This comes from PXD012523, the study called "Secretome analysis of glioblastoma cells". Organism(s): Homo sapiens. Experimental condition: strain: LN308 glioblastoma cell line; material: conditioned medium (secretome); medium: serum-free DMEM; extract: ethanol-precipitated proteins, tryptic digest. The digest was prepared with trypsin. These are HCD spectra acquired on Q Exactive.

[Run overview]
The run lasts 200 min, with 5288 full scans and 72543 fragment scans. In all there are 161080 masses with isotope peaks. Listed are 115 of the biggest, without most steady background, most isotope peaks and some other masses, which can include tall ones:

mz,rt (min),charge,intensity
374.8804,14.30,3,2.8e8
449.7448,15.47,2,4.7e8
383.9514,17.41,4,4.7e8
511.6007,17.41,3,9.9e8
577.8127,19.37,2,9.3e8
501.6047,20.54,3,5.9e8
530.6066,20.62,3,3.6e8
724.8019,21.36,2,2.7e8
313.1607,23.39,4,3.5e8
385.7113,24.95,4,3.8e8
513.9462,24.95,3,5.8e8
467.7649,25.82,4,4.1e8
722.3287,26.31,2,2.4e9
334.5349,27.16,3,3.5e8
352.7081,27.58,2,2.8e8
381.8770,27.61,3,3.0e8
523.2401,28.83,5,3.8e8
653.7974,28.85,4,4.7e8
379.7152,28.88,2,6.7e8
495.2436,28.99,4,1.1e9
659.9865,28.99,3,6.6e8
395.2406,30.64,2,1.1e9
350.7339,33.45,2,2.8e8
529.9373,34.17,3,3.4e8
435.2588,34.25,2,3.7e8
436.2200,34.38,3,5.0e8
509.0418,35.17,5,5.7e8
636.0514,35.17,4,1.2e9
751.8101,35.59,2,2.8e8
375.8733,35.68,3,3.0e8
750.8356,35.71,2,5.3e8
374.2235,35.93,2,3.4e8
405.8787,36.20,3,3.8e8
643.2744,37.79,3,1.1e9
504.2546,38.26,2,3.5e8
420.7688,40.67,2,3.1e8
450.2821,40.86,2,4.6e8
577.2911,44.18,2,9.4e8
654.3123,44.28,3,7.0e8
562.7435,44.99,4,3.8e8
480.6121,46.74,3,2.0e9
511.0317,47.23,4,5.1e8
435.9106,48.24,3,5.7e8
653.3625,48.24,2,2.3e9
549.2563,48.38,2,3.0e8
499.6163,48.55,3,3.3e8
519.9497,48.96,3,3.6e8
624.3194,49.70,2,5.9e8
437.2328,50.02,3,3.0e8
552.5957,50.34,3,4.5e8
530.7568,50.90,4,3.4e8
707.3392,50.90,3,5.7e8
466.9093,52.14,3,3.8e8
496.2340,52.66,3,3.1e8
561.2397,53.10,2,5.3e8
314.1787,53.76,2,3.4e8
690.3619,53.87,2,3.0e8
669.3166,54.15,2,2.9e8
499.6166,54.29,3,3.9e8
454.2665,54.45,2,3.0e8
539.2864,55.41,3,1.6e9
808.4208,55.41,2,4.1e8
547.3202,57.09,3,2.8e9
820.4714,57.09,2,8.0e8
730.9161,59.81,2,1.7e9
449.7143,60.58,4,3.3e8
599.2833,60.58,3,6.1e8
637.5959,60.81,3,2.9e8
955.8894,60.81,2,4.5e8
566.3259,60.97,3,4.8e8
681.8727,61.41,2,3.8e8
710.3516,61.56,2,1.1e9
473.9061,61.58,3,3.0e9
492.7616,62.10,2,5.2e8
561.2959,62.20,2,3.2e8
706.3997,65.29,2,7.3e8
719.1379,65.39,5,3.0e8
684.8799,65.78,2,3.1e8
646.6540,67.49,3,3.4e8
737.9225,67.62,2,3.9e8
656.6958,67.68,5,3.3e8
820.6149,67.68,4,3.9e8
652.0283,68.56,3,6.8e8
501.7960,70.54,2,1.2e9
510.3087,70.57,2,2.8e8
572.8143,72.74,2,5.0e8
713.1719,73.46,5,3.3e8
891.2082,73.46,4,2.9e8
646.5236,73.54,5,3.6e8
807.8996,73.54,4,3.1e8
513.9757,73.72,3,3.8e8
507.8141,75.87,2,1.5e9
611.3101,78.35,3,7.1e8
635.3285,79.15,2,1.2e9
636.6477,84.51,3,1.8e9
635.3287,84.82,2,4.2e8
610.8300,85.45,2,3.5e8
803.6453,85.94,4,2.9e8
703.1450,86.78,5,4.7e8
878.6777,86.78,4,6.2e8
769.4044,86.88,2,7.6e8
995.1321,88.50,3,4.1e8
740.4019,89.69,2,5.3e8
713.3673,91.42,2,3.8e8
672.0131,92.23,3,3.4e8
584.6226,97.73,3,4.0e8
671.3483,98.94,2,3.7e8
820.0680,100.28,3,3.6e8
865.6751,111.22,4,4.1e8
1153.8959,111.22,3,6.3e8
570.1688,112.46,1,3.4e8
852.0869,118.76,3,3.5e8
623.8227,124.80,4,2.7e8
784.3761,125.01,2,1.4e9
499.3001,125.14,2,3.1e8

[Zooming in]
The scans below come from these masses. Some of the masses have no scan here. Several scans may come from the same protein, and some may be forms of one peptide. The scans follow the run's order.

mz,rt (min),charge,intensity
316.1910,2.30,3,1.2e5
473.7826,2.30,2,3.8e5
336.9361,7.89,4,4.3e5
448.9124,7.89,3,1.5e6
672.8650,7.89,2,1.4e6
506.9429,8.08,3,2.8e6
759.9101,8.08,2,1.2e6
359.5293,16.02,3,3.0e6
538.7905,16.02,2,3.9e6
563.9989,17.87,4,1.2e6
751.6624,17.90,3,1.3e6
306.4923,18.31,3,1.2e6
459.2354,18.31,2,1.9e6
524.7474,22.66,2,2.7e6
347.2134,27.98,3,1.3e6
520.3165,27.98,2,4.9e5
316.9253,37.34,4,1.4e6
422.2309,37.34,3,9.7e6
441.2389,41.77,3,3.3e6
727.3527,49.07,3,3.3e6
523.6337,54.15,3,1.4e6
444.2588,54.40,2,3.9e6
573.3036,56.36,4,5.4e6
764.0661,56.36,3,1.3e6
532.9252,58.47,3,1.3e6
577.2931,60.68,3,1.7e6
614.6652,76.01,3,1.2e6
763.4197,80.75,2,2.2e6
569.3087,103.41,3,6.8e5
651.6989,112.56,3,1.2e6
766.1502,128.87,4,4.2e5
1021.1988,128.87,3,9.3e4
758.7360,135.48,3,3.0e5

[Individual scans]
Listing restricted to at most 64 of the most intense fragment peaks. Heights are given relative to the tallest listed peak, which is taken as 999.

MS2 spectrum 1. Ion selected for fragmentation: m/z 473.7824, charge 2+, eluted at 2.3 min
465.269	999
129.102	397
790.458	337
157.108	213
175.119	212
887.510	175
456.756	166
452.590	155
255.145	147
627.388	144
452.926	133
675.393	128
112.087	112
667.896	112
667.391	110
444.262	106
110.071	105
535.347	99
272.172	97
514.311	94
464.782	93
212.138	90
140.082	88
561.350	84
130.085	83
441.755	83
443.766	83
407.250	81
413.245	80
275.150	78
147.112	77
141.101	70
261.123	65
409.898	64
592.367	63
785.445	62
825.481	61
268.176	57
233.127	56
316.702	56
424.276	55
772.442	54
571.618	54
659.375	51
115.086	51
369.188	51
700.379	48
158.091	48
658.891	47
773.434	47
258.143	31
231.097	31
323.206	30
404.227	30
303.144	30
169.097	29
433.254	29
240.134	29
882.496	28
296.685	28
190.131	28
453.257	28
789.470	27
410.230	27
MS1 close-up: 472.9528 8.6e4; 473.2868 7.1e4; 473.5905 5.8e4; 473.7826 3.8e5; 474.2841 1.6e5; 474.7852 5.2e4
Explained peaks:
- 175.119: y1 +R
- 272.172: y2 +P
- 514.311: y4 +KN
- 627.388: y5 +I
- 790.458: y6 +Y
- 433.254: b3 +RYI
- 561.350: b4 +K
- 675.393: b5 +N
- 772.442: b6 +P
- 157.108: y1-H2O
- 158.091: y1-NH3
- 255.145: y2-NH3
- 369.188: y3-NH3
- 773.434: y6-NH3
- 303.144: b2-NH3
- 464.782: prec-H2O 2+
- 465.269: prec-NH3 2+
- 112.087: immonium R-NH3
Top candidate: RYIKNPR
Confidence in the match: confident
Close rivals: none close
Protein: T-complex protein 1 subunit gamma (CCT3, P49368)

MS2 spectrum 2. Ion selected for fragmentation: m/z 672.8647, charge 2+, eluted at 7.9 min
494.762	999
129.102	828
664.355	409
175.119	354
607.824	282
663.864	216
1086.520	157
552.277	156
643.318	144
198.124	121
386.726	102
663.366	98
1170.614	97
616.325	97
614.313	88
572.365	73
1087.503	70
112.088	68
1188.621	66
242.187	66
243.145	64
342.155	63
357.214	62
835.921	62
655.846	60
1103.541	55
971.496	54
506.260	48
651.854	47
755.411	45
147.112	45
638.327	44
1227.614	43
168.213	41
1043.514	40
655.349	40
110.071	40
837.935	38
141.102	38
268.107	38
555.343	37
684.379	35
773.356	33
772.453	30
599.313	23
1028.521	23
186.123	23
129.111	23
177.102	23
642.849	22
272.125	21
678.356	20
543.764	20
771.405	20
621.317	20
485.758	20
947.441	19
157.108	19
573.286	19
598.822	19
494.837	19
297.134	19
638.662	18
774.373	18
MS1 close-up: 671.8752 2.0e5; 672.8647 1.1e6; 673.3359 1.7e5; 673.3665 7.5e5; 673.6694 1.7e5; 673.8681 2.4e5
Explained peaks:
- 175.119: y1 +R
- 572.365: y4 +LQR
- 386.726: y6 2+ +AE
- 494.762: y8 2+ +SE
- 1103.541: y9 +D
- 552.277: y9 2+
- 616.325: y10 2+ +K
- 242.187: b2 +LK
- 357.214: b3 +D
- 573.286: b5 +SE
- 1170.614: b10
- 157.108: y1-H2O
- 555.343: y4-NH3
- 684.379: y5-NH3
- 755.411: y6-NH3
- 971.496: y8-NH3
- 485.758: y8-H2O 2+
- 1086.520: y9-NH3
- 543.764: y9-NH3 2+
- 663.864: prec-H2O 2+
- 664.355: prec-NH3 2+
- 112.088: immonium R-NH3
Top candidate: LKDSEAELQRR
Confidence in the match: confident
Close rivals: none close
Protein: Septin-7 (SEPTIN7, Q16181)

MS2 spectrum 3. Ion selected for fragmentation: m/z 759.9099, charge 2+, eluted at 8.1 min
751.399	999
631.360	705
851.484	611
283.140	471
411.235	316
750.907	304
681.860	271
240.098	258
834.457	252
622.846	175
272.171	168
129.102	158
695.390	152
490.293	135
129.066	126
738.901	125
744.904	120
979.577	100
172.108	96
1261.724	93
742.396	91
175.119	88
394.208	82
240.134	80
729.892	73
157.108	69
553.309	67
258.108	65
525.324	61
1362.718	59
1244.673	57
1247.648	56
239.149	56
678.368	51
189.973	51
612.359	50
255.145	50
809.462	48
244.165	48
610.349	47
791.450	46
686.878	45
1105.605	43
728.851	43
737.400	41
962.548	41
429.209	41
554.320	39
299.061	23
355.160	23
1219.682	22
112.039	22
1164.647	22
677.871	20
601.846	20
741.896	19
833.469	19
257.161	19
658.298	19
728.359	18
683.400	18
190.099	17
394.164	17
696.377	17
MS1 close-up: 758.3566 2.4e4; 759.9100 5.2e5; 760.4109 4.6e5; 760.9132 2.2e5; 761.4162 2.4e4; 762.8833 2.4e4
Explained peaks:
- 175.119: y1 +R
- 272.171: y2 +P
- 525.324: y4 +PR
- 612.359: y5 +S
- 683.400: y6 +A
- 851.484: y8 +PA
- 979.577: y9 +K
- 490.293: y9 2+
- 554.320: y10 2+ +Q
- 1164.647: y11 +G
- 1261.724: y12 +P
- 631.360: y12 2+
- 695.390: y13 2+ +Q
- 258.108: b2 +[+42.0106]-SQ
- 355.160: b3 +P
- 1247.648: b12
- 157.108: y1-H2O
- 255.145: y2-NH3
- 737.400: y7-NH3
- 833.469: y8-H2O
- 834.457: y8-NH3
- 962.548: y9-NH3
- 1244.673: y12-NH3
- 622.846: y12-NH3 2+
- 686.878: y13-NH3 2+
- 240.098: b2-H2O
- 750.907: prec-H2O 2+
- 751.399: prec-NH3 2+
- 240.134: internal PAA
- 257.161: internal QK
- 283.140: internal QPG
- 411.235: internal PGQK
Top candidate: [+42.0106]-SQPGQKPAASPRPR
Confidence in the match: confident
Close rivals: none close
Protein: Isoform 5 of Calpastatin (CAST, P20810-5)

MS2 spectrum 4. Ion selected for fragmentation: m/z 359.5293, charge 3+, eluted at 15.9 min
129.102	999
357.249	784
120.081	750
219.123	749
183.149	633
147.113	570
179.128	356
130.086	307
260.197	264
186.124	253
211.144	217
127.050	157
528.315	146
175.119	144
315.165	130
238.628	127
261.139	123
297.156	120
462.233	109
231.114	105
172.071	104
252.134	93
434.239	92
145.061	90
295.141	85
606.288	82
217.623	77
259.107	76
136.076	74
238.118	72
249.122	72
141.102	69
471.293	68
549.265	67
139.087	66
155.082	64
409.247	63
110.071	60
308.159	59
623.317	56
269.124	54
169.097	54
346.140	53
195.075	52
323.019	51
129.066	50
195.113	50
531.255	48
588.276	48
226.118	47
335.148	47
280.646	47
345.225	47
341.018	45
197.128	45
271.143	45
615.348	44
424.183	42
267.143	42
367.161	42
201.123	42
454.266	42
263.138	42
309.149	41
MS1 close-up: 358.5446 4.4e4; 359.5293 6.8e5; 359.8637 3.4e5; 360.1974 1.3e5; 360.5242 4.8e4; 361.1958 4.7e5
Explained peaks:
- 147.113: y1 +K
- 260.197: y2 +I
- 357.249: y3 +P
- 179.128: y3 2+
- 471.293: y4 +N
- 528.315: y5 +G
- 615.348: y6 +S
- 186.124: b2 +GK
- 315.165: b3 +E
- 462.233: b4 +F
- 549.265: b5 +S
- 606.288: b6 +G
- 129.102: y1-H2O
- 130.086: y1-NH3
- 454.266: y4-NH3
- 169.097: b2-NH3
- 297.156: b3-H2O
- 531.255: b5-H2O
- 588.276: b6-H2O
- 434.239: a4
- 127.050: internal SG-H2O
- 145.061: internal SG
- 172.071: internal GN
- 183.149: internal PI-CO
- 211.144: internal PI
- 269.124: internal GNP
- 120.081: immonium F
Top candidate: GKEFSGNPIK
Confidence in the match: confident
Close rivals: none close
Protein: RNA-binding protein FUS (FUS, P35637)

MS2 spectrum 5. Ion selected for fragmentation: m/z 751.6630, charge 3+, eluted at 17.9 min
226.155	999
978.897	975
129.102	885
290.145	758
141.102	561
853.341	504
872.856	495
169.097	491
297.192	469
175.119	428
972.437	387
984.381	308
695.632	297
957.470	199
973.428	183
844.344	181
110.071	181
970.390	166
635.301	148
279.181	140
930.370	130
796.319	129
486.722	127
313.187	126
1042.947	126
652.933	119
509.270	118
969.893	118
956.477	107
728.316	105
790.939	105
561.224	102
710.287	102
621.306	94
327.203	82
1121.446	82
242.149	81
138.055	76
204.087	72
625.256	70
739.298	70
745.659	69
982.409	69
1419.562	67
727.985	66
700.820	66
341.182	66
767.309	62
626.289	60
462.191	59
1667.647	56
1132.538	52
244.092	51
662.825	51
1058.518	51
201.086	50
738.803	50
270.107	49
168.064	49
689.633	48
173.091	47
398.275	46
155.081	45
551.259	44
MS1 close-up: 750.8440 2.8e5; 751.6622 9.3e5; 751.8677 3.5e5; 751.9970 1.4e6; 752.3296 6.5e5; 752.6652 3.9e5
Explained peaks:
- 175.119: y1 +R
- 290.145: y2 +D
- 462.191: y4 +GD
- 625.256: y5 +Y
- 739.298: y6 +N
- 796.319: y7 +G
- 853.341: y8 +G
- 984.381: y9 +M
- 1121.446: y10 +H
- 561.224: y10 2+
- 1419.562: y14
- 710.287: y14 2+
- 738.803: y15 2+ +G
- 767.309: y16 2+ +G
- 844.344: y18 2+ +PG
- 872.856: y19 2+ +G
- 930.370: y20 2+ +D
- 978.897: y21 2+ +P
- 652.933: y21 3+
- 1042.947: y22 2+ +K
- 695.632: y22 3+
- 727.985: y23 3+ +P
- 169.097: b2 +AP
- 297.192: b3 +K
- 509.270: b5 +PD
- 1132.538: b14
- 635.301: b15 2+ +H
- 700.820: b16 2+ +M
- 969.893: y21-H2O 2+
- 970.390: y21-NH3 2+
- 279.181: b3-H2O
- 141.102: a2
- 745.659: prec-H2O 3+
- 155.081: internal GP
- 226.155: internal PK
- 270.107: internal PDG
- 341.182: internal KPD
- 110.071: immonium H
- 728.316: y23 3+ 13C
Top candidate: APKPDGPGGGPGGSHMGGNYGDDR
Confidence in the match: confident
Close rivals: none close
Protein: RNA-binding protein FUS (FUS, P35637)

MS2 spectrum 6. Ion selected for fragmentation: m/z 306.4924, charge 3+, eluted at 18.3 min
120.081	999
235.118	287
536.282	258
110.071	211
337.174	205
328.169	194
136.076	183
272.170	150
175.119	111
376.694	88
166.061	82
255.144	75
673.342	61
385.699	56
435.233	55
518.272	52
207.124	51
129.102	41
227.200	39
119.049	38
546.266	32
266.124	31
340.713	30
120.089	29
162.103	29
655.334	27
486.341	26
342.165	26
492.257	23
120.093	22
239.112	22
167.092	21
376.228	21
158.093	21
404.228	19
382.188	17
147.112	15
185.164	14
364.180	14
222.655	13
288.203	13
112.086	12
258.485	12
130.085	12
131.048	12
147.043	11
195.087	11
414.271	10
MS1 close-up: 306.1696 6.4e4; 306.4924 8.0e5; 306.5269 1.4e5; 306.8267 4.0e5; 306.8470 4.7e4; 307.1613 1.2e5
Explained peaks:
- 175.119: y1 +R
- 272.170: y2 +P
- 435.233: y3 +Y
- 536.282: y4 +T
- 673.342: y5 +H
- 337.174: y5 2+
- 385.699: y6 2+ +P
- 382.188: b3 +FPH
- 158.093: y1-NH3
- 255.144: y2-NH3
- 518.272: y4-H2O
- 655.334: y5-H2O
- 328.169: y5-H2O 2+
- 376.694: y6-H2O 2+
- 364.180: b3-H2O
- 207.124: internal PH-CO
- 235.118: internal PH
- 239.112: internal HT
- 110.071: immonium H
- 112.086: immonium R-NH3
- 120.081: immonium F
- 136.076: immonium Y
Top candidate: FPHTYPR
Confidence in the match: confident
Close rivals: none close
Protein: Platelet-derived growth factor C (PDGFC, Q9NRA1)

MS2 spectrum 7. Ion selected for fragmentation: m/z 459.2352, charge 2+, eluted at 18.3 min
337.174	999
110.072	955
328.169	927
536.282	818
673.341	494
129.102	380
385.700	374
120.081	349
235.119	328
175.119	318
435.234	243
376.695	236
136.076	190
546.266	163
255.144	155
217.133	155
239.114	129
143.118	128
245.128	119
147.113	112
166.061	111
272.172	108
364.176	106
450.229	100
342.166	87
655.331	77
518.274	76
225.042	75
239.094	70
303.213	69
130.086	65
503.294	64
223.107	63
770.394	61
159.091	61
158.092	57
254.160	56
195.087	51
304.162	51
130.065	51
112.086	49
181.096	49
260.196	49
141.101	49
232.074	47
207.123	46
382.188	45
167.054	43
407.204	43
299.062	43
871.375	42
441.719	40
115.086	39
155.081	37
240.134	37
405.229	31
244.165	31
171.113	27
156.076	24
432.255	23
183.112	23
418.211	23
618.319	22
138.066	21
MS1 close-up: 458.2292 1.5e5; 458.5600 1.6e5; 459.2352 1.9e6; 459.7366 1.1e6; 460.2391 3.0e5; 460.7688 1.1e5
Same neutral mass as scan 6, in a different charge state and at about the same time. Recurring here: scan 6's b3, y1, y2, y3, y4, y5, y5 2+ and y6 2+.
Explained peaks:
- 175.119: y1 +R
- 272.172: y2 +P
- 435.234: y3 +Y
- 536.282: y4 +T
- 673.341: y5 +H
- 337.174: y5 2+
- 770.394: y6 +P
- 385.700: y6 2+
- 245.128: b2 +FP
- 382.188: b3 +H
- 158.092: y1-NH3
- 254.160: y2-H2O
- 255.144: y2-NH3
- 418.211: y3-NH3
- 518.274: y4-H2O
- 655.331: y5-H2O
- 328.169: y5-H2O 2+
- 376.695: y6-H2O 2+
- 364.176: b3-H2O
- 217.133: a2
- 450.229: prec-H2O 2+
- 207.123: internal PH-CO
- 235.119: internal PH
- 239.114: internal HT
- 110.072: immonium H
- 112.086: immonium R-NH3
- 120.081: immonium F
- 136.076: immonium Y
Top candidate: FPHTYPR
Confidence in the match: confident
Close rivals: none close
Protein: Platelet-derived growth factor C (PDGFC, Q9NRA1)

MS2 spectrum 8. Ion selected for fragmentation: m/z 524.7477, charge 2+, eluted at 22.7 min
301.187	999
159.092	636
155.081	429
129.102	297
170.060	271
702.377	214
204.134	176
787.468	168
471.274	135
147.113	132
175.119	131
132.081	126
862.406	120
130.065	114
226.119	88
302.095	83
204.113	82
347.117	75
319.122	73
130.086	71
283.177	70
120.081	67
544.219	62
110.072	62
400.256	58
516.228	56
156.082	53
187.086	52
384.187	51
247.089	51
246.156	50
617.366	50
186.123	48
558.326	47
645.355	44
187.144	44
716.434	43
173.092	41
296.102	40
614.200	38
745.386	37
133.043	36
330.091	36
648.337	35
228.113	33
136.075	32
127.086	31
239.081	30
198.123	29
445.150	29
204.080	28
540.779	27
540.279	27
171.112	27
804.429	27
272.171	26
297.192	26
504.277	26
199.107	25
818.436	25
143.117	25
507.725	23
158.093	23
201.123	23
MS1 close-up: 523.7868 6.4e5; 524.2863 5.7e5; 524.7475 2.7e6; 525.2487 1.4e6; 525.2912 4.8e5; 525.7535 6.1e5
Explained peaks:
- 147.113: y1 +K
- 204.134: y2 +G
- 301.187: y3 +P
- 400.256: y4 +V
- 558.326: y6 +GT
- 645.355: y7 +S
- 702.377: y8 +G
- 862.406: y9 +C[+57.0215]
- 347.117: b2 +WC[+57.0215]
- 129.102: y1-H2O
- 130.086: y1-NH3
- 186.123: y2-H2O
- 283.177: y3-H2O
- 319.122: a2
- 516.228: prec-NH3 2+
- 127.086: internal PG-CO
- 155.081: internal PG
- 201.123: internal TV
- 133.043: immonium C(cam)
- 159.092: immonium W
Top candidate: WC[+57.0215]GSGTVPGK
Confidence in the match: confident
Close rivals: none close
Protein: Platelet-derived growth factor C (PDGFC, Q9NRA1)

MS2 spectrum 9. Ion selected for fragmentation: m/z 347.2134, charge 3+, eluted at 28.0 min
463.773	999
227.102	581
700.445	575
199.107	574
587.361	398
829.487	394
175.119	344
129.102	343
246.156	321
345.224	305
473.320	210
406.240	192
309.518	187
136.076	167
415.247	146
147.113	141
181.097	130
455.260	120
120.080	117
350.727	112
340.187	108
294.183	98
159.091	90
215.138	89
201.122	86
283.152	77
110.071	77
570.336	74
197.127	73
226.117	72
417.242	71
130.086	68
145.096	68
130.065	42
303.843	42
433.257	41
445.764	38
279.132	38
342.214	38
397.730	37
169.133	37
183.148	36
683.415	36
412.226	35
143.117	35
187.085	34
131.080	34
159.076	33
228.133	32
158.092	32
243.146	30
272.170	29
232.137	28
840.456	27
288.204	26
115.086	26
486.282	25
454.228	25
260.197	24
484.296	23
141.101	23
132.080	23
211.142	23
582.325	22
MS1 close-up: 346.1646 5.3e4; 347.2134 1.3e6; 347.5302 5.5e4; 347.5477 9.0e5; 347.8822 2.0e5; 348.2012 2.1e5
Explained peaks:
- 175.119: y1 +R
- 246.156: y2 +A
- 345.224: y3 +V
- 473.320: y4 +K
- 587.361: y5 +N
- 294.183: y5 2+
- 700.445: y6 +L
- 350.727: y6 2+
- 829.487: y7 +E
- 415.247: y7 2+
- 463.773: y8 2+ +P
- 309.518: y8 3+
- 211.142: b2 +IP
- 340.187: b3 +E
- 433.257: b8 2+
- 158.092: y1-NH3
- 570.336: y5-NH3
- 683.415: y6-NH3
- 342.214: y6-NH3 2+
- 406.240: y7-H2O 2+
- 455.260: y8-NH3 2+
- 183.148: a2
- 199.107: internal PE-CO
- 227.102: internal PE
- 228.133: internal LN
- 243.146: internal NK
- 454.228: internal PELN
- 582.325: internal PELNK
Top candidate: IPELNKVAR
Confidence in the match: confident
Close rivals: none close
Protein: Transferrin receptor protein 1 (TFRC, P02786)

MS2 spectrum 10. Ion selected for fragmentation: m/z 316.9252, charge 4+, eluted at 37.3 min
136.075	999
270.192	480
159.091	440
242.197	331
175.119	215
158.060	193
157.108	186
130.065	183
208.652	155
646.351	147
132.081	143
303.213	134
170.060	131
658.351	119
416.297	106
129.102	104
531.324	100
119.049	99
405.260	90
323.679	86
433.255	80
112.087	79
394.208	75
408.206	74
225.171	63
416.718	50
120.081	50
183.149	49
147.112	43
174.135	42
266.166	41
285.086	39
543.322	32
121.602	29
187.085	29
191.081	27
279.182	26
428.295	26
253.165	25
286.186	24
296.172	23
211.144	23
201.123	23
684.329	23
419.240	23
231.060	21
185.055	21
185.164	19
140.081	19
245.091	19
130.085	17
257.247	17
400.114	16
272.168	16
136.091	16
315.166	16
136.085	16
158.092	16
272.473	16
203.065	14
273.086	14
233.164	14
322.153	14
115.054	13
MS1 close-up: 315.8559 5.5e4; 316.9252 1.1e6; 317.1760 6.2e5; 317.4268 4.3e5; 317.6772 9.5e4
Explained peaks:
- 175.119: y1 +R
- 303.213: y2 +K
- 416.297: y3 +L
- 208.652: y3 2+
- 531.324: y4 +D
- 266.166: y4 2+
- 646.351: y5 +D
- 323.679: y5 2+
- 416.718: y6 2+ +W
- 270.192: b2 +RL
- 433.255: b3 +Y
- 157.108: y1-H2O
- 158.092: y1-NH3
- 286.186: y2-NH3
- 315.166: y5-NH3 2+
- 408.206: y6-NH3 2+
- 253.165: b2-NH3
- 242.197: a2
- 405.260: a3
- 203.065: internal DD-CO
- 231.060: internal DD
- 112.087: immonium R-NH3
- 136.075: immonium Y
- 159.091: immonium W
Top candidate: RLYWDDLKR
Confidence in the match: confident
Close rivals: none close
Protein: Transferrin receptor protein 1 (TFRC, P02786)

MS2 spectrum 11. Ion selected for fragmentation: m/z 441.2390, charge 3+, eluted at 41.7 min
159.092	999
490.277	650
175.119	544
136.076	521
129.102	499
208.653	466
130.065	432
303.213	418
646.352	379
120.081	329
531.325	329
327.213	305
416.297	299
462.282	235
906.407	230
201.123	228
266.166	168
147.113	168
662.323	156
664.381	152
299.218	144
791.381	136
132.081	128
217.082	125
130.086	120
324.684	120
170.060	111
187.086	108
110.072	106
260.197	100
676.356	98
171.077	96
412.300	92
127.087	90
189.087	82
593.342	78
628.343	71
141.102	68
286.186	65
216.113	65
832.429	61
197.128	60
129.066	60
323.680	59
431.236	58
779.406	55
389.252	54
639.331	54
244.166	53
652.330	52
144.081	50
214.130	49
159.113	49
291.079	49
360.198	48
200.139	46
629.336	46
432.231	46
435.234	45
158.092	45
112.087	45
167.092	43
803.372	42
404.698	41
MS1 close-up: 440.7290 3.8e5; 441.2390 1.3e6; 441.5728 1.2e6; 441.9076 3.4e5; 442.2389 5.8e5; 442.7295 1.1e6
Relative to scan 10, this peptide measures about 57.02 Da heavier. The peaks in common include that scan's y1, y2, y3, y3 2+, y4, y4 2+, y5 and y5 2+. Moved by the same mass: scan 10's b2 to 327.213, b3 to 490.277.
Explained peaks:
- 175.119: y1 +R
- 303.213: y2 +K
- 416.297: y3 +L
- 208.653: y3 2+
- 531.325: y4 +D
- 266.166: y4 2+
- 646.352: y5 +D
- 323.680: y5 2+
- 832.429: y6 +W
- 214.130: b1 +[+57.0215]-R
- 327.213: b2 +L
- 490.277: b3 +Y
- 676.356: b4 +W
- 791.381: b5 +D
- 906.407: b6 +D
- 158.092: y1-NH3
- 286.186: y2-NH3
- 200.139: y3-NH3 2+
- 628.343: y5-H2O
- 299.218: a2
- 462.282: a3
- 435.234: prec-H2O 3+
- 112.087: immonium R-NH3
- 136.076: immonium Y
- 159.092: immonium W
Top candidate: [+57.0215]-RLYWDDLKR
Confidence in the match: fairly confident
Close rivals: none close
Protein: Transferrin receptor protein 1 (TFRC, P02786)

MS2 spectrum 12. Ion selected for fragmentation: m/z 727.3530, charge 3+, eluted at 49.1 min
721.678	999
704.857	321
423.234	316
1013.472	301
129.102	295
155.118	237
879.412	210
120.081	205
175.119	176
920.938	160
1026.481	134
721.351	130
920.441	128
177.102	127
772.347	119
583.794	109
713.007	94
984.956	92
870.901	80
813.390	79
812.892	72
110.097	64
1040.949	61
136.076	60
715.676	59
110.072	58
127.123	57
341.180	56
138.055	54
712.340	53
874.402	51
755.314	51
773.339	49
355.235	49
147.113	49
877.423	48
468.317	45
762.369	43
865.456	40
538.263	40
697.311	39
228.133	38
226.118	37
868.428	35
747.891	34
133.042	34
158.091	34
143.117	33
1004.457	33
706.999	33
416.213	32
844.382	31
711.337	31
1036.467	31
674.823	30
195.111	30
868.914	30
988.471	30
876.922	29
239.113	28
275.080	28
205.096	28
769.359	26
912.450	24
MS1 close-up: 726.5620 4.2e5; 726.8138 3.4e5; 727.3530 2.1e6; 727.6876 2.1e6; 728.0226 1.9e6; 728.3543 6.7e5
Explained peaks:
- 175.119: y1 +R
- 423.234: y3 +FT
- 538.263: y4 +D
- 583.794: y9 2+
- 704.857: y11 2+ +IE
- 762.369: y12 2+ +D
- 812.892: y13 2+ +T
- 876.922: y14 2+ +Q
- 920.441: y15 2+ +S
- 984.956: y16 2+ +E
- 1013.472: y17 2+ +G
- 155.118: b1 +[+26.0157]-K
- 341.180: b3 +GE
- 772.347: b7
- 879.412: b15 2+
- 158.091: y1-NH3
- 1036.467: y8-NH3
- 1004.457: y17-H2O 2+
- 195.111: b2-NH3
- 755.314: b7-NH3
- 813.390: b14-NH3 2+
- 870.901: b15-NH3 2+
- 127.123: a1
- 721.351: prec-H2O 3+
- 721.678: prec-NH3 3+
- 120.081: immonium F
- 877.423: y14 2+ 13C
- 920.938: y15 2+ 13C
Top candidate: [+26.0157]-KGESQTDIEITREEDFTR
Confidence in the match: fairly confident
Close rivals: none close
Protein: T-complex protein 1 subunit gamma (CCT3, P49368)

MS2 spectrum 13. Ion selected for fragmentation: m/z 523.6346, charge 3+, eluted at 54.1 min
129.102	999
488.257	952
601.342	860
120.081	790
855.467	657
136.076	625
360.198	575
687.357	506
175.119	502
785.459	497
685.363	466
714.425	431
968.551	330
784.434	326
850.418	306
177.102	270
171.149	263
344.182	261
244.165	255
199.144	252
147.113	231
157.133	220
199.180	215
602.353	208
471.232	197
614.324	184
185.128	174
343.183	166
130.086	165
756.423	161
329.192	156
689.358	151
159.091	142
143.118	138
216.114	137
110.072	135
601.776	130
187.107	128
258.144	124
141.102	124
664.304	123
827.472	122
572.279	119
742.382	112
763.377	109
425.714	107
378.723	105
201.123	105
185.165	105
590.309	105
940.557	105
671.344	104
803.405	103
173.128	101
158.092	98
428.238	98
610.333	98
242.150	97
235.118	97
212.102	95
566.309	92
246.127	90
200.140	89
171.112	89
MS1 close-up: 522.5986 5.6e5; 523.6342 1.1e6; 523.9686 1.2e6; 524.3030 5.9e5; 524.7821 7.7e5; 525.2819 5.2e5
Explained peaks:
- 175.119: y1 +R
- 360.198: y3 +GQ
- 488.257: y4 +Q
- 601.342: y5 +L
- 714.425: y6 +L
- 785.459: y7 +A
- 201.123: b2 +LS
- 614.324: b5 +RQE
- 685.363: b6 +A
- 343.183: b6 2+
- 784.434: b7 +V
- 855.467: b8 +A
- 428.238: b8 2+
- 968.551: b9 +L
- 158.092: y1-NH3
- 471.232: y4-NH3
- 173.128: a2
- 827.472: a8
- 940.557: a9
- 143.118: internal AV-CO
- 157.133: internal AL-CO
- 171.112: internal AV
- 185.128: internal AL
- 242.150: internal LQ
Top candidate: LSRQEAVALLQGQR
Confidence in the match: confident
Close rivals: none close
Protein: Adapter molecule crk (CRK, P46108)

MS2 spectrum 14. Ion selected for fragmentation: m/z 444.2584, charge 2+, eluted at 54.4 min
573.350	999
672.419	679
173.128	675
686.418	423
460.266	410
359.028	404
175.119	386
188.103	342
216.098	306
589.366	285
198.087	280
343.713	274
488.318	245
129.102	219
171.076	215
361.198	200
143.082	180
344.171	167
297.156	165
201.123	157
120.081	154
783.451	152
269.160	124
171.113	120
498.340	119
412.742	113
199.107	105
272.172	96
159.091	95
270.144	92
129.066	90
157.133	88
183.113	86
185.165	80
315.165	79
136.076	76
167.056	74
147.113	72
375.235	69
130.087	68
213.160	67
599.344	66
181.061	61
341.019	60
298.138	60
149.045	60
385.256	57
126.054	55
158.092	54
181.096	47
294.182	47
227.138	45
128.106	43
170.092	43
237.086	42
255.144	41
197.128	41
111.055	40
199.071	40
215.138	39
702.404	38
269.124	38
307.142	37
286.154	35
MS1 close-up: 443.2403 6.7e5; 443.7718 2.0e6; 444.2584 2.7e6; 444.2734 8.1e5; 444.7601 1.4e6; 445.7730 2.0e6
Explained peaks:
- 175.119: y1 +R
- 361.198: y2 +W
- 460.266: y3 +V
- 573.350: y4 +L
- 672.419: y5 +V
- 216.098: b2 +NT
- 315.165: b3 +V
- 158.092: y1-NH3
- 344.171: y2-NH3
- 198.087: b2-H2O
- 199.071: b2-NH3
- 297.156: b3-H2O
- 298.138: b3-NH3
- 188.103: a2
- 173.128: internal TV-CO
- 183.113: internal TV-H2O
- 185.165: internal VL-CO
- 201.123: internal TV
- 213.160: internal VL
- 286.154: internal VW
- 159.091: immonium W
Top candidate: NTVLVWR
Confidence in the match: confident
Close rivals: none close
Protein: Platelet-derived growth factor C (PDGFC, Q9NRA1)

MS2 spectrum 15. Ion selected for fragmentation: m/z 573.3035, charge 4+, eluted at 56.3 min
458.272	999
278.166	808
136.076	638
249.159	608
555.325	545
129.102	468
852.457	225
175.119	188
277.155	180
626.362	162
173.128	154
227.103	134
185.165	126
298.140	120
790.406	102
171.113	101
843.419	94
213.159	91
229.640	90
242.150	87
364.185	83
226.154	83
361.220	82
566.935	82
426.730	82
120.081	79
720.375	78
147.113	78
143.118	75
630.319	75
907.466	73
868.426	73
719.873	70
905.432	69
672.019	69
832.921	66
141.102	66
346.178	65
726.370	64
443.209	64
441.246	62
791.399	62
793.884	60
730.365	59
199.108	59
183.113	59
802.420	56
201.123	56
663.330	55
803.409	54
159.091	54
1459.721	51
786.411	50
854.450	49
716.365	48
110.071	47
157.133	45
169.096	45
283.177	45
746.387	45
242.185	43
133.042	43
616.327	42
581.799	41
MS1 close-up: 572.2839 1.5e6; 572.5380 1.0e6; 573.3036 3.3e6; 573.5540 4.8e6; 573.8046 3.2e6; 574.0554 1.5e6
Explained peaks:
- 175.119: y1 +R
- 361.220: y3 +SV
- 458.272: y4 +P
- 229.640: y4 2+
- 555.325: y5 +P
- 278.166: y5 2+
- 626.362: y6 +A
- 852.457: y8 +PE
- 426.730: y8 2+
- 793.884: y14 2+
- 843.419: y15 2+ +V
- 907.466: y16 2+ +K
- 672.019: y18 3+ +SL
- 726.370: y19 3+ +Y
- 277.155: b2 +IY
- 364.185: b3 +S
- 719.873: b12 2+
- 832.921: b14 2+ +PE
- 441.246: y4-NH3
- 346.178: b3-H2O
- 249.159: a2
- 141.102: internal AP-CO
- 169.096: internal AP
- 173.128: internal SL-CO
- 183.113: internal SL-H2O
- 199.108: internal PE-CO
- 201.123: internal SL
- 226.154: internal PK
- 227.103: internal PE
- 242.185: internal LK
- 283.177: internal GPK
- 298.140: internal PEA
- 443.209: internal C[+57.0215]GPK
- 133.042: immonium C(cam)
- 136.076: immonium Y
- 720.375: b12 2+ 13C
Top candidate: IYSLKVEC[+57.0215]GPKYPEAPPSVR
Confidence in the match: confident
Close rivals: none close
Protein: Ubiquitin-conjugating enzyme E2 variant 2 (UBE2V2, Q15819)

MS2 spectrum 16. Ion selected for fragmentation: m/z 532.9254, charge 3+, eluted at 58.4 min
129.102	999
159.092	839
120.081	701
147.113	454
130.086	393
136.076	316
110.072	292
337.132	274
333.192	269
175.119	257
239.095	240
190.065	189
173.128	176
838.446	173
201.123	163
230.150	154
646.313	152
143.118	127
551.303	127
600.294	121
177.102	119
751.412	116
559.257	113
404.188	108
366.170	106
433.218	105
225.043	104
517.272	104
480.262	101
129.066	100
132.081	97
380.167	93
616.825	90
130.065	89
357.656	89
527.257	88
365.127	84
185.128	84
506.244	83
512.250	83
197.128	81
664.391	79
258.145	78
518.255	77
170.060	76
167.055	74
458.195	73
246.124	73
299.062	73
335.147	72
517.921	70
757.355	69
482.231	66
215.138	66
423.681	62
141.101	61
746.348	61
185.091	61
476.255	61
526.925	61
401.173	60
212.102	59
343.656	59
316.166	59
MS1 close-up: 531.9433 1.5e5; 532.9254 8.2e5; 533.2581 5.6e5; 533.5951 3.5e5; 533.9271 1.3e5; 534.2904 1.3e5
Explained peaks:
- 147.113: y1 +K
- 333.192: y2 +W
- 480.262: y3 +F
- 551.303: y4 +A
- 664.391: y5 +L
- 751.412: y6 +S
- 838.446: y7 +S
- 616.825: y10 2+ +KEH
- 365.127: b2 +[+57.0215]-C[+57.0215]F
- 380.167: b5 2+ +KEH
- 423.681: b6 2+ +S
- 559.257: b9 2+ +SLA
- 129.102: y1-H2O
- 130.086: y1-NH3
- 316.166: y2-NH3
- 458.195: b7-H2O 2+
- 190.065: a1
- 337.132: a2
- 526.925: prec-H2O 3+
- 527.257: prec-NH3 3+
- 173.128: internal SL-CO
- 185.128: internal LA
- 201.123: internal SL
- 230.150: internal KE-CO
- 258.145: internal KE
- 110.072: immonium H
- 120.081: immonium F
- 159.092: immonium W
Top candidate: [+57.0215]-C[+57.0215]FKEHSSLAFWK
Confidence in the match: leaning
Close rivals: none close
Protein: Beta-2-glycoprotein 1 (APOH, P02749), if the peptide is right

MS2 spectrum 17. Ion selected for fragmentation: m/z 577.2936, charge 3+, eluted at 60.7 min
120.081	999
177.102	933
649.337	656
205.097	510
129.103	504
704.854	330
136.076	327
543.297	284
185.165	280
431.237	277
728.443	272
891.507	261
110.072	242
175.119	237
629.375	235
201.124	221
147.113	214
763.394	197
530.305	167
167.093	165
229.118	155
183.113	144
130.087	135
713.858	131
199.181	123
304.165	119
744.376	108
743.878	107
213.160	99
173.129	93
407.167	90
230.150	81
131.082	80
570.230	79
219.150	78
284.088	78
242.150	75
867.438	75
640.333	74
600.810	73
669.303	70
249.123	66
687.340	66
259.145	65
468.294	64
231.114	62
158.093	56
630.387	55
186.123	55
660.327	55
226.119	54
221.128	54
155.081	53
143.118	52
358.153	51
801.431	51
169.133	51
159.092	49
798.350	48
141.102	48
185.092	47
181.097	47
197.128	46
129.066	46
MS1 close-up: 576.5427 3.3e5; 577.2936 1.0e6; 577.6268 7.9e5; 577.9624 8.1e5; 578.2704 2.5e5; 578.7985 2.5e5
Explained peaks:
- 175.119: y1 +R
- 431.237: y4 +GAQ
- 530.305: y5 +V
- 629.375: y6 +V
- 728.443: y7 +V
- 891.507: y8 +Y
- 543.297: y9 2+ +H[+57.0215]
- 600.810: y10 2+ +D
- 649.337: y11 2+ +P
- 713.858: y12 2+ +E
- 763.394: y13 2+ +V
- 205.097: b2 +GF
- 304.165: b3 +V
- 158.093: y1-NH3
- 640.333: y11-H2O 2+
- 704.854: y12-H2O 2+
- 177.102: a2
- 129.066: internal GA
- 201.124: internal VE-CO
- 229.118: internal VE
- 358.153: internal H[+57.0215]Y
- 407.167: internal PDH[+57.0215]
- 570.230: internal PDH[+57.0215]Y
- 669.303: internal PDH[+57.0215]YV
- 110.072: immonium H
- 120.081: immonium F
- 136.076: immonium Y
Top candidate: GFVEPDH[+57.0215]YVVVGAQR
Confidence in the match: fairly confident
Close rivals: none close
Protein: Transferrin receptor protein 1 (TFRC, P02786)

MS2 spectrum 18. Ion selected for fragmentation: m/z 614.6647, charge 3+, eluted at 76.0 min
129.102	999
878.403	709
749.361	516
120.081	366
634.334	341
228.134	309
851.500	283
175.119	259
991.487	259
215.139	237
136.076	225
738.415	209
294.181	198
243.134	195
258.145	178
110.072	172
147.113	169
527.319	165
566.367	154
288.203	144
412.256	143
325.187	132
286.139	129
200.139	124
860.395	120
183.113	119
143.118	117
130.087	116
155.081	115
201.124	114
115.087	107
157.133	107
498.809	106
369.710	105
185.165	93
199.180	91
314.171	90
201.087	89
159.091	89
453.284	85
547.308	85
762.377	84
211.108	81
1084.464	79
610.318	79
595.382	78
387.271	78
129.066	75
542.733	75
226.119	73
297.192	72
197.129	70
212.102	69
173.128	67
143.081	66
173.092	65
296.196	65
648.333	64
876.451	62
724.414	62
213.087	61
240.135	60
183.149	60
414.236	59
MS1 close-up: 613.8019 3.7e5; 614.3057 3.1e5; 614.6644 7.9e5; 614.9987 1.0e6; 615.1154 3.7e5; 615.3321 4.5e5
Explained peaks:
- 175.119: y1 +R
- 288.203: y2 +L
- 387.271: y3 +V
- 634.334: y5 +SC[+57.0215]
- 749.361: y6 +D
- 878.403: y7 +E
- 991.487: y8 +I
- 286.139: b2 +[+57.0215]-VE
- 414.236: b3 +K
- 527.319: b4 +I
- 738.415: b7 +PGG
- 369.710: b7 2+
- 851.500: b8 +I
- 860.395: y7-H2O
- 129.102: a1
- 258.145: a2
- 155.081: internal PG
- 212.102: internal PGG
- 215.139: internal IE-CO
- 228.134: internal GGI
- 243.134: internal IE
- 325.187: internal IPGG
Top candidate: [+57.0215]-VEKIPGGIIEDSC[+57.0215]VLR
Confidence in the match: leaning
Close rivals: none close
Protein: T-complex protein 1 subunit gamma (CCT3, P49368), if the peptide is right

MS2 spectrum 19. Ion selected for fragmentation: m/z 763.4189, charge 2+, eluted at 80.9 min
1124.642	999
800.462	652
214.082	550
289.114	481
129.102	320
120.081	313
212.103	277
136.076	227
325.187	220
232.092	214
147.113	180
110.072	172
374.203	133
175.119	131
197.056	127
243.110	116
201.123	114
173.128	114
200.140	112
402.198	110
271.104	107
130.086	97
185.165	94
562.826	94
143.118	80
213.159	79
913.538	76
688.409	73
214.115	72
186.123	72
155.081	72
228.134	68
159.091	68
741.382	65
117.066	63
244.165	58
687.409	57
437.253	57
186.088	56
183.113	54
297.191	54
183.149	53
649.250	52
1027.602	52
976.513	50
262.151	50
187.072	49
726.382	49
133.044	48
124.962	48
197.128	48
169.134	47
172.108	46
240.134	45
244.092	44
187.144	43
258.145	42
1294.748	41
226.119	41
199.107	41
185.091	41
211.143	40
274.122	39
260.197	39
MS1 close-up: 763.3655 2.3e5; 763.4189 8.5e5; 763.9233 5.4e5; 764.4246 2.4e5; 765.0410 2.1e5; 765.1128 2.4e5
Explained peaks:
- 175.119: y1 +R
- 262.151: y2 +S
- 800.462: y7
- 913.538: y8 +I
- 1124.642: y10 +PN
- 562.826: y10 2+
- 1294.748: y12 +GL
- 232.092: b2 +[+57.0215]-SS
- 289.114: b3 +G
- 402.198: b4 +L
- 726.382: b7 +PNI
- 214.082: b2-H2O
- 271.104: b3-H2O
- 117.066: a1
- 374.203: a4
- 169.134: internal PV-CO
- 173.128: internal IS-CO
- 183.113: internal IS-H2O
- 183.149: internal LP-CO
- 197.128: internal PV
- 200.140: internal NI-CO
- 201.123: internal IS
- 211.143: internal LP
- 212.103: internal PN
- 228.134: internal NI
- 240.134: internal SGL-H2O
- 258.145: internal SGL
- 325.187: internal LPN
Top candidate: [+57.0215]-SSGLPNIPVQTISR
Confidence in the match: leaning
Close rivals: none close
Protein: Transferrin receptor protein 1 (TFRC, P02786), if the peptide is right

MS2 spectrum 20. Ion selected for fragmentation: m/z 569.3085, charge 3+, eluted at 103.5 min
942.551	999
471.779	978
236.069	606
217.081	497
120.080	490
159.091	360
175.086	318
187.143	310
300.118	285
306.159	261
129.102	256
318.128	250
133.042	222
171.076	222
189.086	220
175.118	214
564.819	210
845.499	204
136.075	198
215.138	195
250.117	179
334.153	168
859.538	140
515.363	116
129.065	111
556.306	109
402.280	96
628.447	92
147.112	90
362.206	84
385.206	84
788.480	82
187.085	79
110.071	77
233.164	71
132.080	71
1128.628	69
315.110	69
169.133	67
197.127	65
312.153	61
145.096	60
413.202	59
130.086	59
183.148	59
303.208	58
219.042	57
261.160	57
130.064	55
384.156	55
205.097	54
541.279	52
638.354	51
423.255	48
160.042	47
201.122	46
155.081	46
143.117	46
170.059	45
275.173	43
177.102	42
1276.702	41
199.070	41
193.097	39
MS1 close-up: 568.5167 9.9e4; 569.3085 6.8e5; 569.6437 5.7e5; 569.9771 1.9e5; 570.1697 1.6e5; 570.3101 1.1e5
Explained peaks:
- 175.118: y1 +R
- 402.280: y3 +VK
- 515.363: y4 +L
- 628.447: y5 +L
- 788.480: y6 +C[+57.0215]
- 845.499: y7 +G
- 423.255: y7 2+
- 942.551: y8 +P
- 471.779: y8 2+
- 1128.628: y9 +W
- 564.819: y9 2+
- 638.354: y10 2+ +F
- 217.081: b2 +TD
- 318.128: b3 +T
- 556.306: y9-NH3 2+
- 199.070: b2-H2O
- 300.118: b3-H2O
- 413.202: b4-H2O
- 189.086: a2
- 155.081: internal PG
- 187.143: internal TI-CO
- 197.127: internal TI-H2O
- 215.138: internal TI
- 233.164: internal IF-CO
- 261.160: internal IF
- 306.159: internal FW-CO
- 315.110: internal PGC[+57.0215]
- 334.153: internal FW
- 362.206: internal TIF
- 541.279: internal PGC[+57.0215]LL
- 120.080: immonium F
- 133.042: immonium C(cam)
- 159.091: immonium W
Top candidate: TDTIFWPGC[+57.0215]LLVKR
Confidence in the match: confident
Close rivals: none close
Protein: Platelet-derived growth factor C (PDGFC, Q9NRA1)

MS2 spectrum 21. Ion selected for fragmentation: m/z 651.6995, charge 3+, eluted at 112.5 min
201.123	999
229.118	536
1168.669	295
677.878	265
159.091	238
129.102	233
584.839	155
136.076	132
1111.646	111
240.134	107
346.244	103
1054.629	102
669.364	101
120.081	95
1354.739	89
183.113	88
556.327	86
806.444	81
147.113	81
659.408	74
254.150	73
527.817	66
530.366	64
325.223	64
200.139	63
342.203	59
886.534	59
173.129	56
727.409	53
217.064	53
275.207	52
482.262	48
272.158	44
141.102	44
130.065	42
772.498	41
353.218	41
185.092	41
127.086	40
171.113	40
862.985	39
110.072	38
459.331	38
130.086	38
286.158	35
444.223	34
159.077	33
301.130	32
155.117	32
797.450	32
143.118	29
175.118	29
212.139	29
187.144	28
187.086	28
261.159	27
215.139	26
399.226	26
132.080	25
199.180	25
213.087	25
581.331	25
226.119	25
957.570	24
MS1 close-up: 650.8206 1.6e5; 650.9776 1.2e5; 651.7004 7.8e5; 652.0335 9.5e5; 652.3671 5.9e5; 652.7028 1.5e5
Explained peaks:
- 147.113: y1 +K
- 275.207: y2 +K
- 346.244: y3 +A
- 459.331: y4 +I
- 530.366: y5 +A
- 659.408: y6 +E
- 772.498: y7 +L
- 886.534: y8 +N
- 957.570: y9 +A
- 1054.629: y10 +P
- 527.817: y10 2+
- 1111.646: y11 +G
- 556.327: y11 2+
- 1168.669: y12 +G
- 584.839: y12 2+
- 1354.739: y13 +W
- 677.878: y13 2+
- 727.409: y14 2+ +V
- 806.444: y16 2+ +GT
- 862.985: y17 2+ +L
- 229.118: b2 +DL
- 342.203: b3 +L
- 399.226: b4 +G
- 129.102: y1-H2O
- 130.086: y1-NH3
- 669.364: y13-NH3 2+
- 482.262: b5-H2O
- 581.331: b6-H2O
- 201.123: a2
- 143.118: internal LG-CO
- 159.077: internal GT
- 171.113: internal LG
- 200.139: internal AK
- 226.119: internal GPA
- 254.150: internal LGT-H2O
- 272.158: internal LGT
- 301.130: internal WGG
- 444.223: internal GTVW
- 159.091: immonium W
Top candidate: DLLGTVWGGPANLEAIAKK
Confidence in the match: confident
Close rivals: none close
Protein: Ethylmalonyl-CoA decarboxylase (ECHDC1, Q9NTX5)

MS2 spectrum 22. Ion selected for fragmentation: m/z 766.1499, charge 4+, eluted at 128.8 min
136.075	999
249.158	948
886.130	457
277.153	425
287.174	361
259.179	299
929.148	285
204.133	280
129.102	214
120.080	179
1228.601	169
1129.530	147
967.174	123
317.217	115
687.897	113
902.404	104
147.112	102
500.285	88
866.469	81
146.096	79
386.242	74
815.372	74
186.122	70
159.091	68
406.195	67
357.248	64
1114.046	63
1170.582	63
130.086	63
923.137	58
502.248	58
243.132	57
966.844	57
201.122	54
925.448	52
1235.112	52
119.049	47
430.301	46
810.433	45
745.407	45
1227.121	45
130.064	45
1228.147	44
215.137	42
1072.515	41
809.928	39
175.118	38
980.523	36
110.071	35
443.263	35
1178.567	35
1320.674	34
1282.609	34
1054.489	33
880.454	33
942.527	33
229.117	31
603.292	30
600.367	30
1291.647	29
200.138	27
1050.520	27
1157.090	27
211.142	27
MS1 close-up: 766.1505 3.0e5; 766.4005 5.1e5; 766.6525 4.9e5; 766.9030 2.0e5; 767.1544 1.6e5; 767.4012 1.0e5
Explained peaks:
- 147.112: y1 +K
- 204.133: y2 +G
- 317.217: y3 +L
- 430.301: y4 +L
- 942.527: y8
- 687.897: y11 2+ +LYR
- 745.407: y12 2+ +D
- 809.928: y13 2+ +E
- 866.469: y14 2+ +L
- 980.523: y16 2+ +LD
- 886.130: y21 3+
- 929.148: y22 3+ +E
- 966.844: y23 3+ +L
- 277.153: b2 +YL
- 406.195: b3 +E
- 129.102: y1-H2O
- 130.086: y1-NH3
- 186.122: y2-H2O
- 249.158: a2
- 201.122: internal LD-CO
- 215.137: internal LE-CO
- 229.117: internal LD
- 243.132: internal LE
- 136.075: immonium Y
- 159.091: immonium W
- 810.433: y13 2+ 13C
- 967.174: y23 3+ 13C
Top candidate: YLEPERWQLDLEDLYRPTWQLLGK
Confidence in the match: confident
Close rivals: none close
Protein: Platelet-derived growth factor C (PDGFC, Q9NRA1)

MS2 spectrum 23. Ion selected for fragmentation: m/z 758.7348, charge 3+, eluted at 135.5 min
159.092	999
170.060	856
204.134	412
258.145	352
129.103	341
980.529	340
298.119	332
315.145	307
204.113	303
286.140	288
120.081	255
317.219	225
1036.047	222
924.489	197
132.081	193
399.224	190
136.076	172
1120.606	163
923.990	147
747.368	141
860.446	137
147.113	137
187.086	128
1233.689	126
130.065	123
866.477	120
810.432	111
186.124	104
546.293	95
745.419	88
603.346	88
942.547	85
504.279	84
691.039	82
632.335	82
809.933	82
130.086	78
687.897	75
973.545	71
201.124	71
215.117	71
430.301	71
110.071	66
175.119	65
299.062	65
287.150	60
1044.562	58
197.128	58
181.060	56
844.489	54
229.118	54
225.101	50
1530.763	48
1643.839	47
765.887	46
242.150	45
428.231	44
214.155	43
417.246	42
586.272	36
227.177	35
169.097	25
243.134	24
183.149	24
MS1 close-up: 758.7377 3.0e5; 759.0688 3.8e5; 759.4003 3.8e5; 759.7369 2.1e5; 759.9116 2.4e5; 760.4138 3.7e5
Compared with scan 22, this peptide measures about 787.39 Da lighter. Shared peaks include scan 22's y3, y4, y8, y11 2+, y12 2+, y13 2+, y14 2+ and y16 2+.
Explained peaks:
- 147.113: y1 +K
- 204.134: y2 +G
- 317.219: y3 +L
- 430.301: y4 +L
- 942.547: y8
- 687.897: y11 2+ +LYR
- 745.419: y12 2+ +D
- 809.933: y13 2+ +E
- 866.477: y14 2+ +L
- 923.990: y15 2+ +D
- 980.529: y16 2+ +L
- 1044.562: y17 2+ +Q
- 315.145: b2 +WQ
- 428.231: b3 +L
- 1530.763: b12
- 765.887: b12 2+
- 1036.047: b16 2+
- 129.103: y1-H2O
- 130.086: y1-NH3
- 186.124: y2-H2O
- 298.119: b2-NH3
- 287.150: a2
- 201.124: internal LD-CO
- 214.155: internal QL-CO
- 227.177: internal LL
- 229.118: internal LD
- 242.150: internal QL
- 243.134: internal LE
- 136.076: immonium Y
- 159.092: immonium W
- 810.432: y13 2+ 13C
- 924.489: y15 2+ 13C
Top candidate: WQLDLEDLYRPTWQLLGK
Confidence in the match: confident
Close rivals: none close
Protein: Platelet-derived growth factor C (PDGFC, Q9NRA1)

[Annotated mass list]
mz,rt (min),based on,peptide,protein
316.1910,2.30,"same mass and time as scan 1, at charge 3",RYIKNPR,CCT3
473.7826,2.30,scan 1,RYIKNPR,CCT3
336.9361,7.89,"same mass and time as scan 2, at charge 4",LKDSEAELQRR,SEPTIN7
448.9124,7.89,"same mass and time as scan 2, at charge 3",LKDSEAELQRR,SEPTIN7
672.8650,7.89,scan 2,LKDSEAELQRR,SEPTIN7
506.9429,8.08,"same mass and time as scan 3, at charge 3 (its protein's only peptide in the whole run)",[+42.0106]-SQPGQKPAASPRPR,CAST (rests on one peptide)
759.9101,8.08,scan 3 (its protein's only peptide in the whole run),[+42.0106]-SQPGQKPAASPRPR,CAST (rests on one peptide)
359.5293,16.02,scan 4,GKEFSGNPIK,FUS
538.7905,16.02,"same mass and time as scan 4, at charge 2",GKEFSGNPIK,FUS
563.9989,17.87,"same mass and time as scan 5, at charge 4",APKPDGPGGGPGGSHMGGNYGDDR,FUS
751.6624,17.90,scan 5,APKPDGPGGGPGGSHMGGNYGDDR,FUS
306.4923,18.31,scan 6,FPHTYPR,PDGFC
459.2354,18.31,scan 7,FPHTYPR,PDGFC
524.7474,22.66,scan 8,WC[+57.0215]GSGTVPGK,PDGFC
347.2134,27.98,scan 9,IPELNKVAR,TFRC
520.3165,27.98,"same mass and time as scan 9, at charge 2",IPELNKVAR,TFRC
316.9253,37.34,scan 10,RLYWDDLKR,TFRC
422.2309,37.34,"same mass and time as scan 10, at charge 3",RLYWDDLKR,TFRC
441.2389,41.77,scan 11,[+57.0215]-RLYWDDLKR,TFRC
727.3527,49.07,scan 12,[+26.0157]-KGESQTDIEITREEDFTR,CCT3
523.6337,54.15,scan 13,LSRQEAVALLQGQR,CRK
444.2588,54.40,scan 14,NTVLVWR,PDGFC
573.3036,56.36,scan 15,IYSLKVEC[+57.0215]GPKYPEAPPSVR,UBE2V2
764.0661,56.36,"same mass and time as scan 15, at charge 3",IYSLKVEC[+57.0215]GPKYPEAPPSVR,UBE2V2
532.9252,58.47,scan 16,[+57.0215]-C[+57.0215]FKEHSSLAFWK (uncertain),"APOH, if the peptide is right"
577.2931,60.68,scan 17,GFVEPDH[+57.0215]YVVVGAQR,TFRC
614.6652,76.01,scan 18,[+57.0215]-VEKIPGGIIEDSC[+57.0215]VLR (uncertain),"CCT3, if the peptide is right"
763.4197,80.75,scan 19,[+57.0215]-SSGLPNIPVQTISR (uncertain),"TFRC, if the peptide is right"
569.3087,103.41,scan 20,TDTIFWPGC[+57.0215]LLVKR,PDGFC
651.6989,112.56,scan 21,DLLGTVWGGPANLEAIAKK,ECHDC1
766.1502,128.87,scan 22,YLEPERWQLDLEDLYRPTWQLLGK,PDGFC
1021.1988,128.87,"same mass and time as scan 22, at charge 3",YLEPERWQLDLEDLYRPTWQLLGK,PDGFC
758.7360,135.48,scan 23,WQLDLEDLYRPTWQLLGK,PDGFC

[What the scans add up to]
- Scans 1 and 12: 2 peptides of T-complex protein 1 subunit gamma (CCT3, P49368). These scans cover residues 231-237 and 249-266 of its 545 residues. Scan 18 may belong here too.
- Scans 4 and 5: 2 peptides of RNA-binding protein FUS (FUS, P35637). These scans cover residues 356-365 and 449-472 of its 526 residues.
- Scans 6, 7, 8, 14, 20, 22 and 23: 6 peptides of Platelet-derived growth factor C (PDGFC, Q9NRA1). These scans cover residues 63-76, 123-132, 202-225 and 266-279 of its 345 residues.
- Scans 9, 10, 11 and 17: 3 peptides of Transferrin receptor protein 1 (TFRC, P02786). These scans cover residues 121-129, 395-409 and 580-588 of its 760 residues. Scan 19 may belong here too.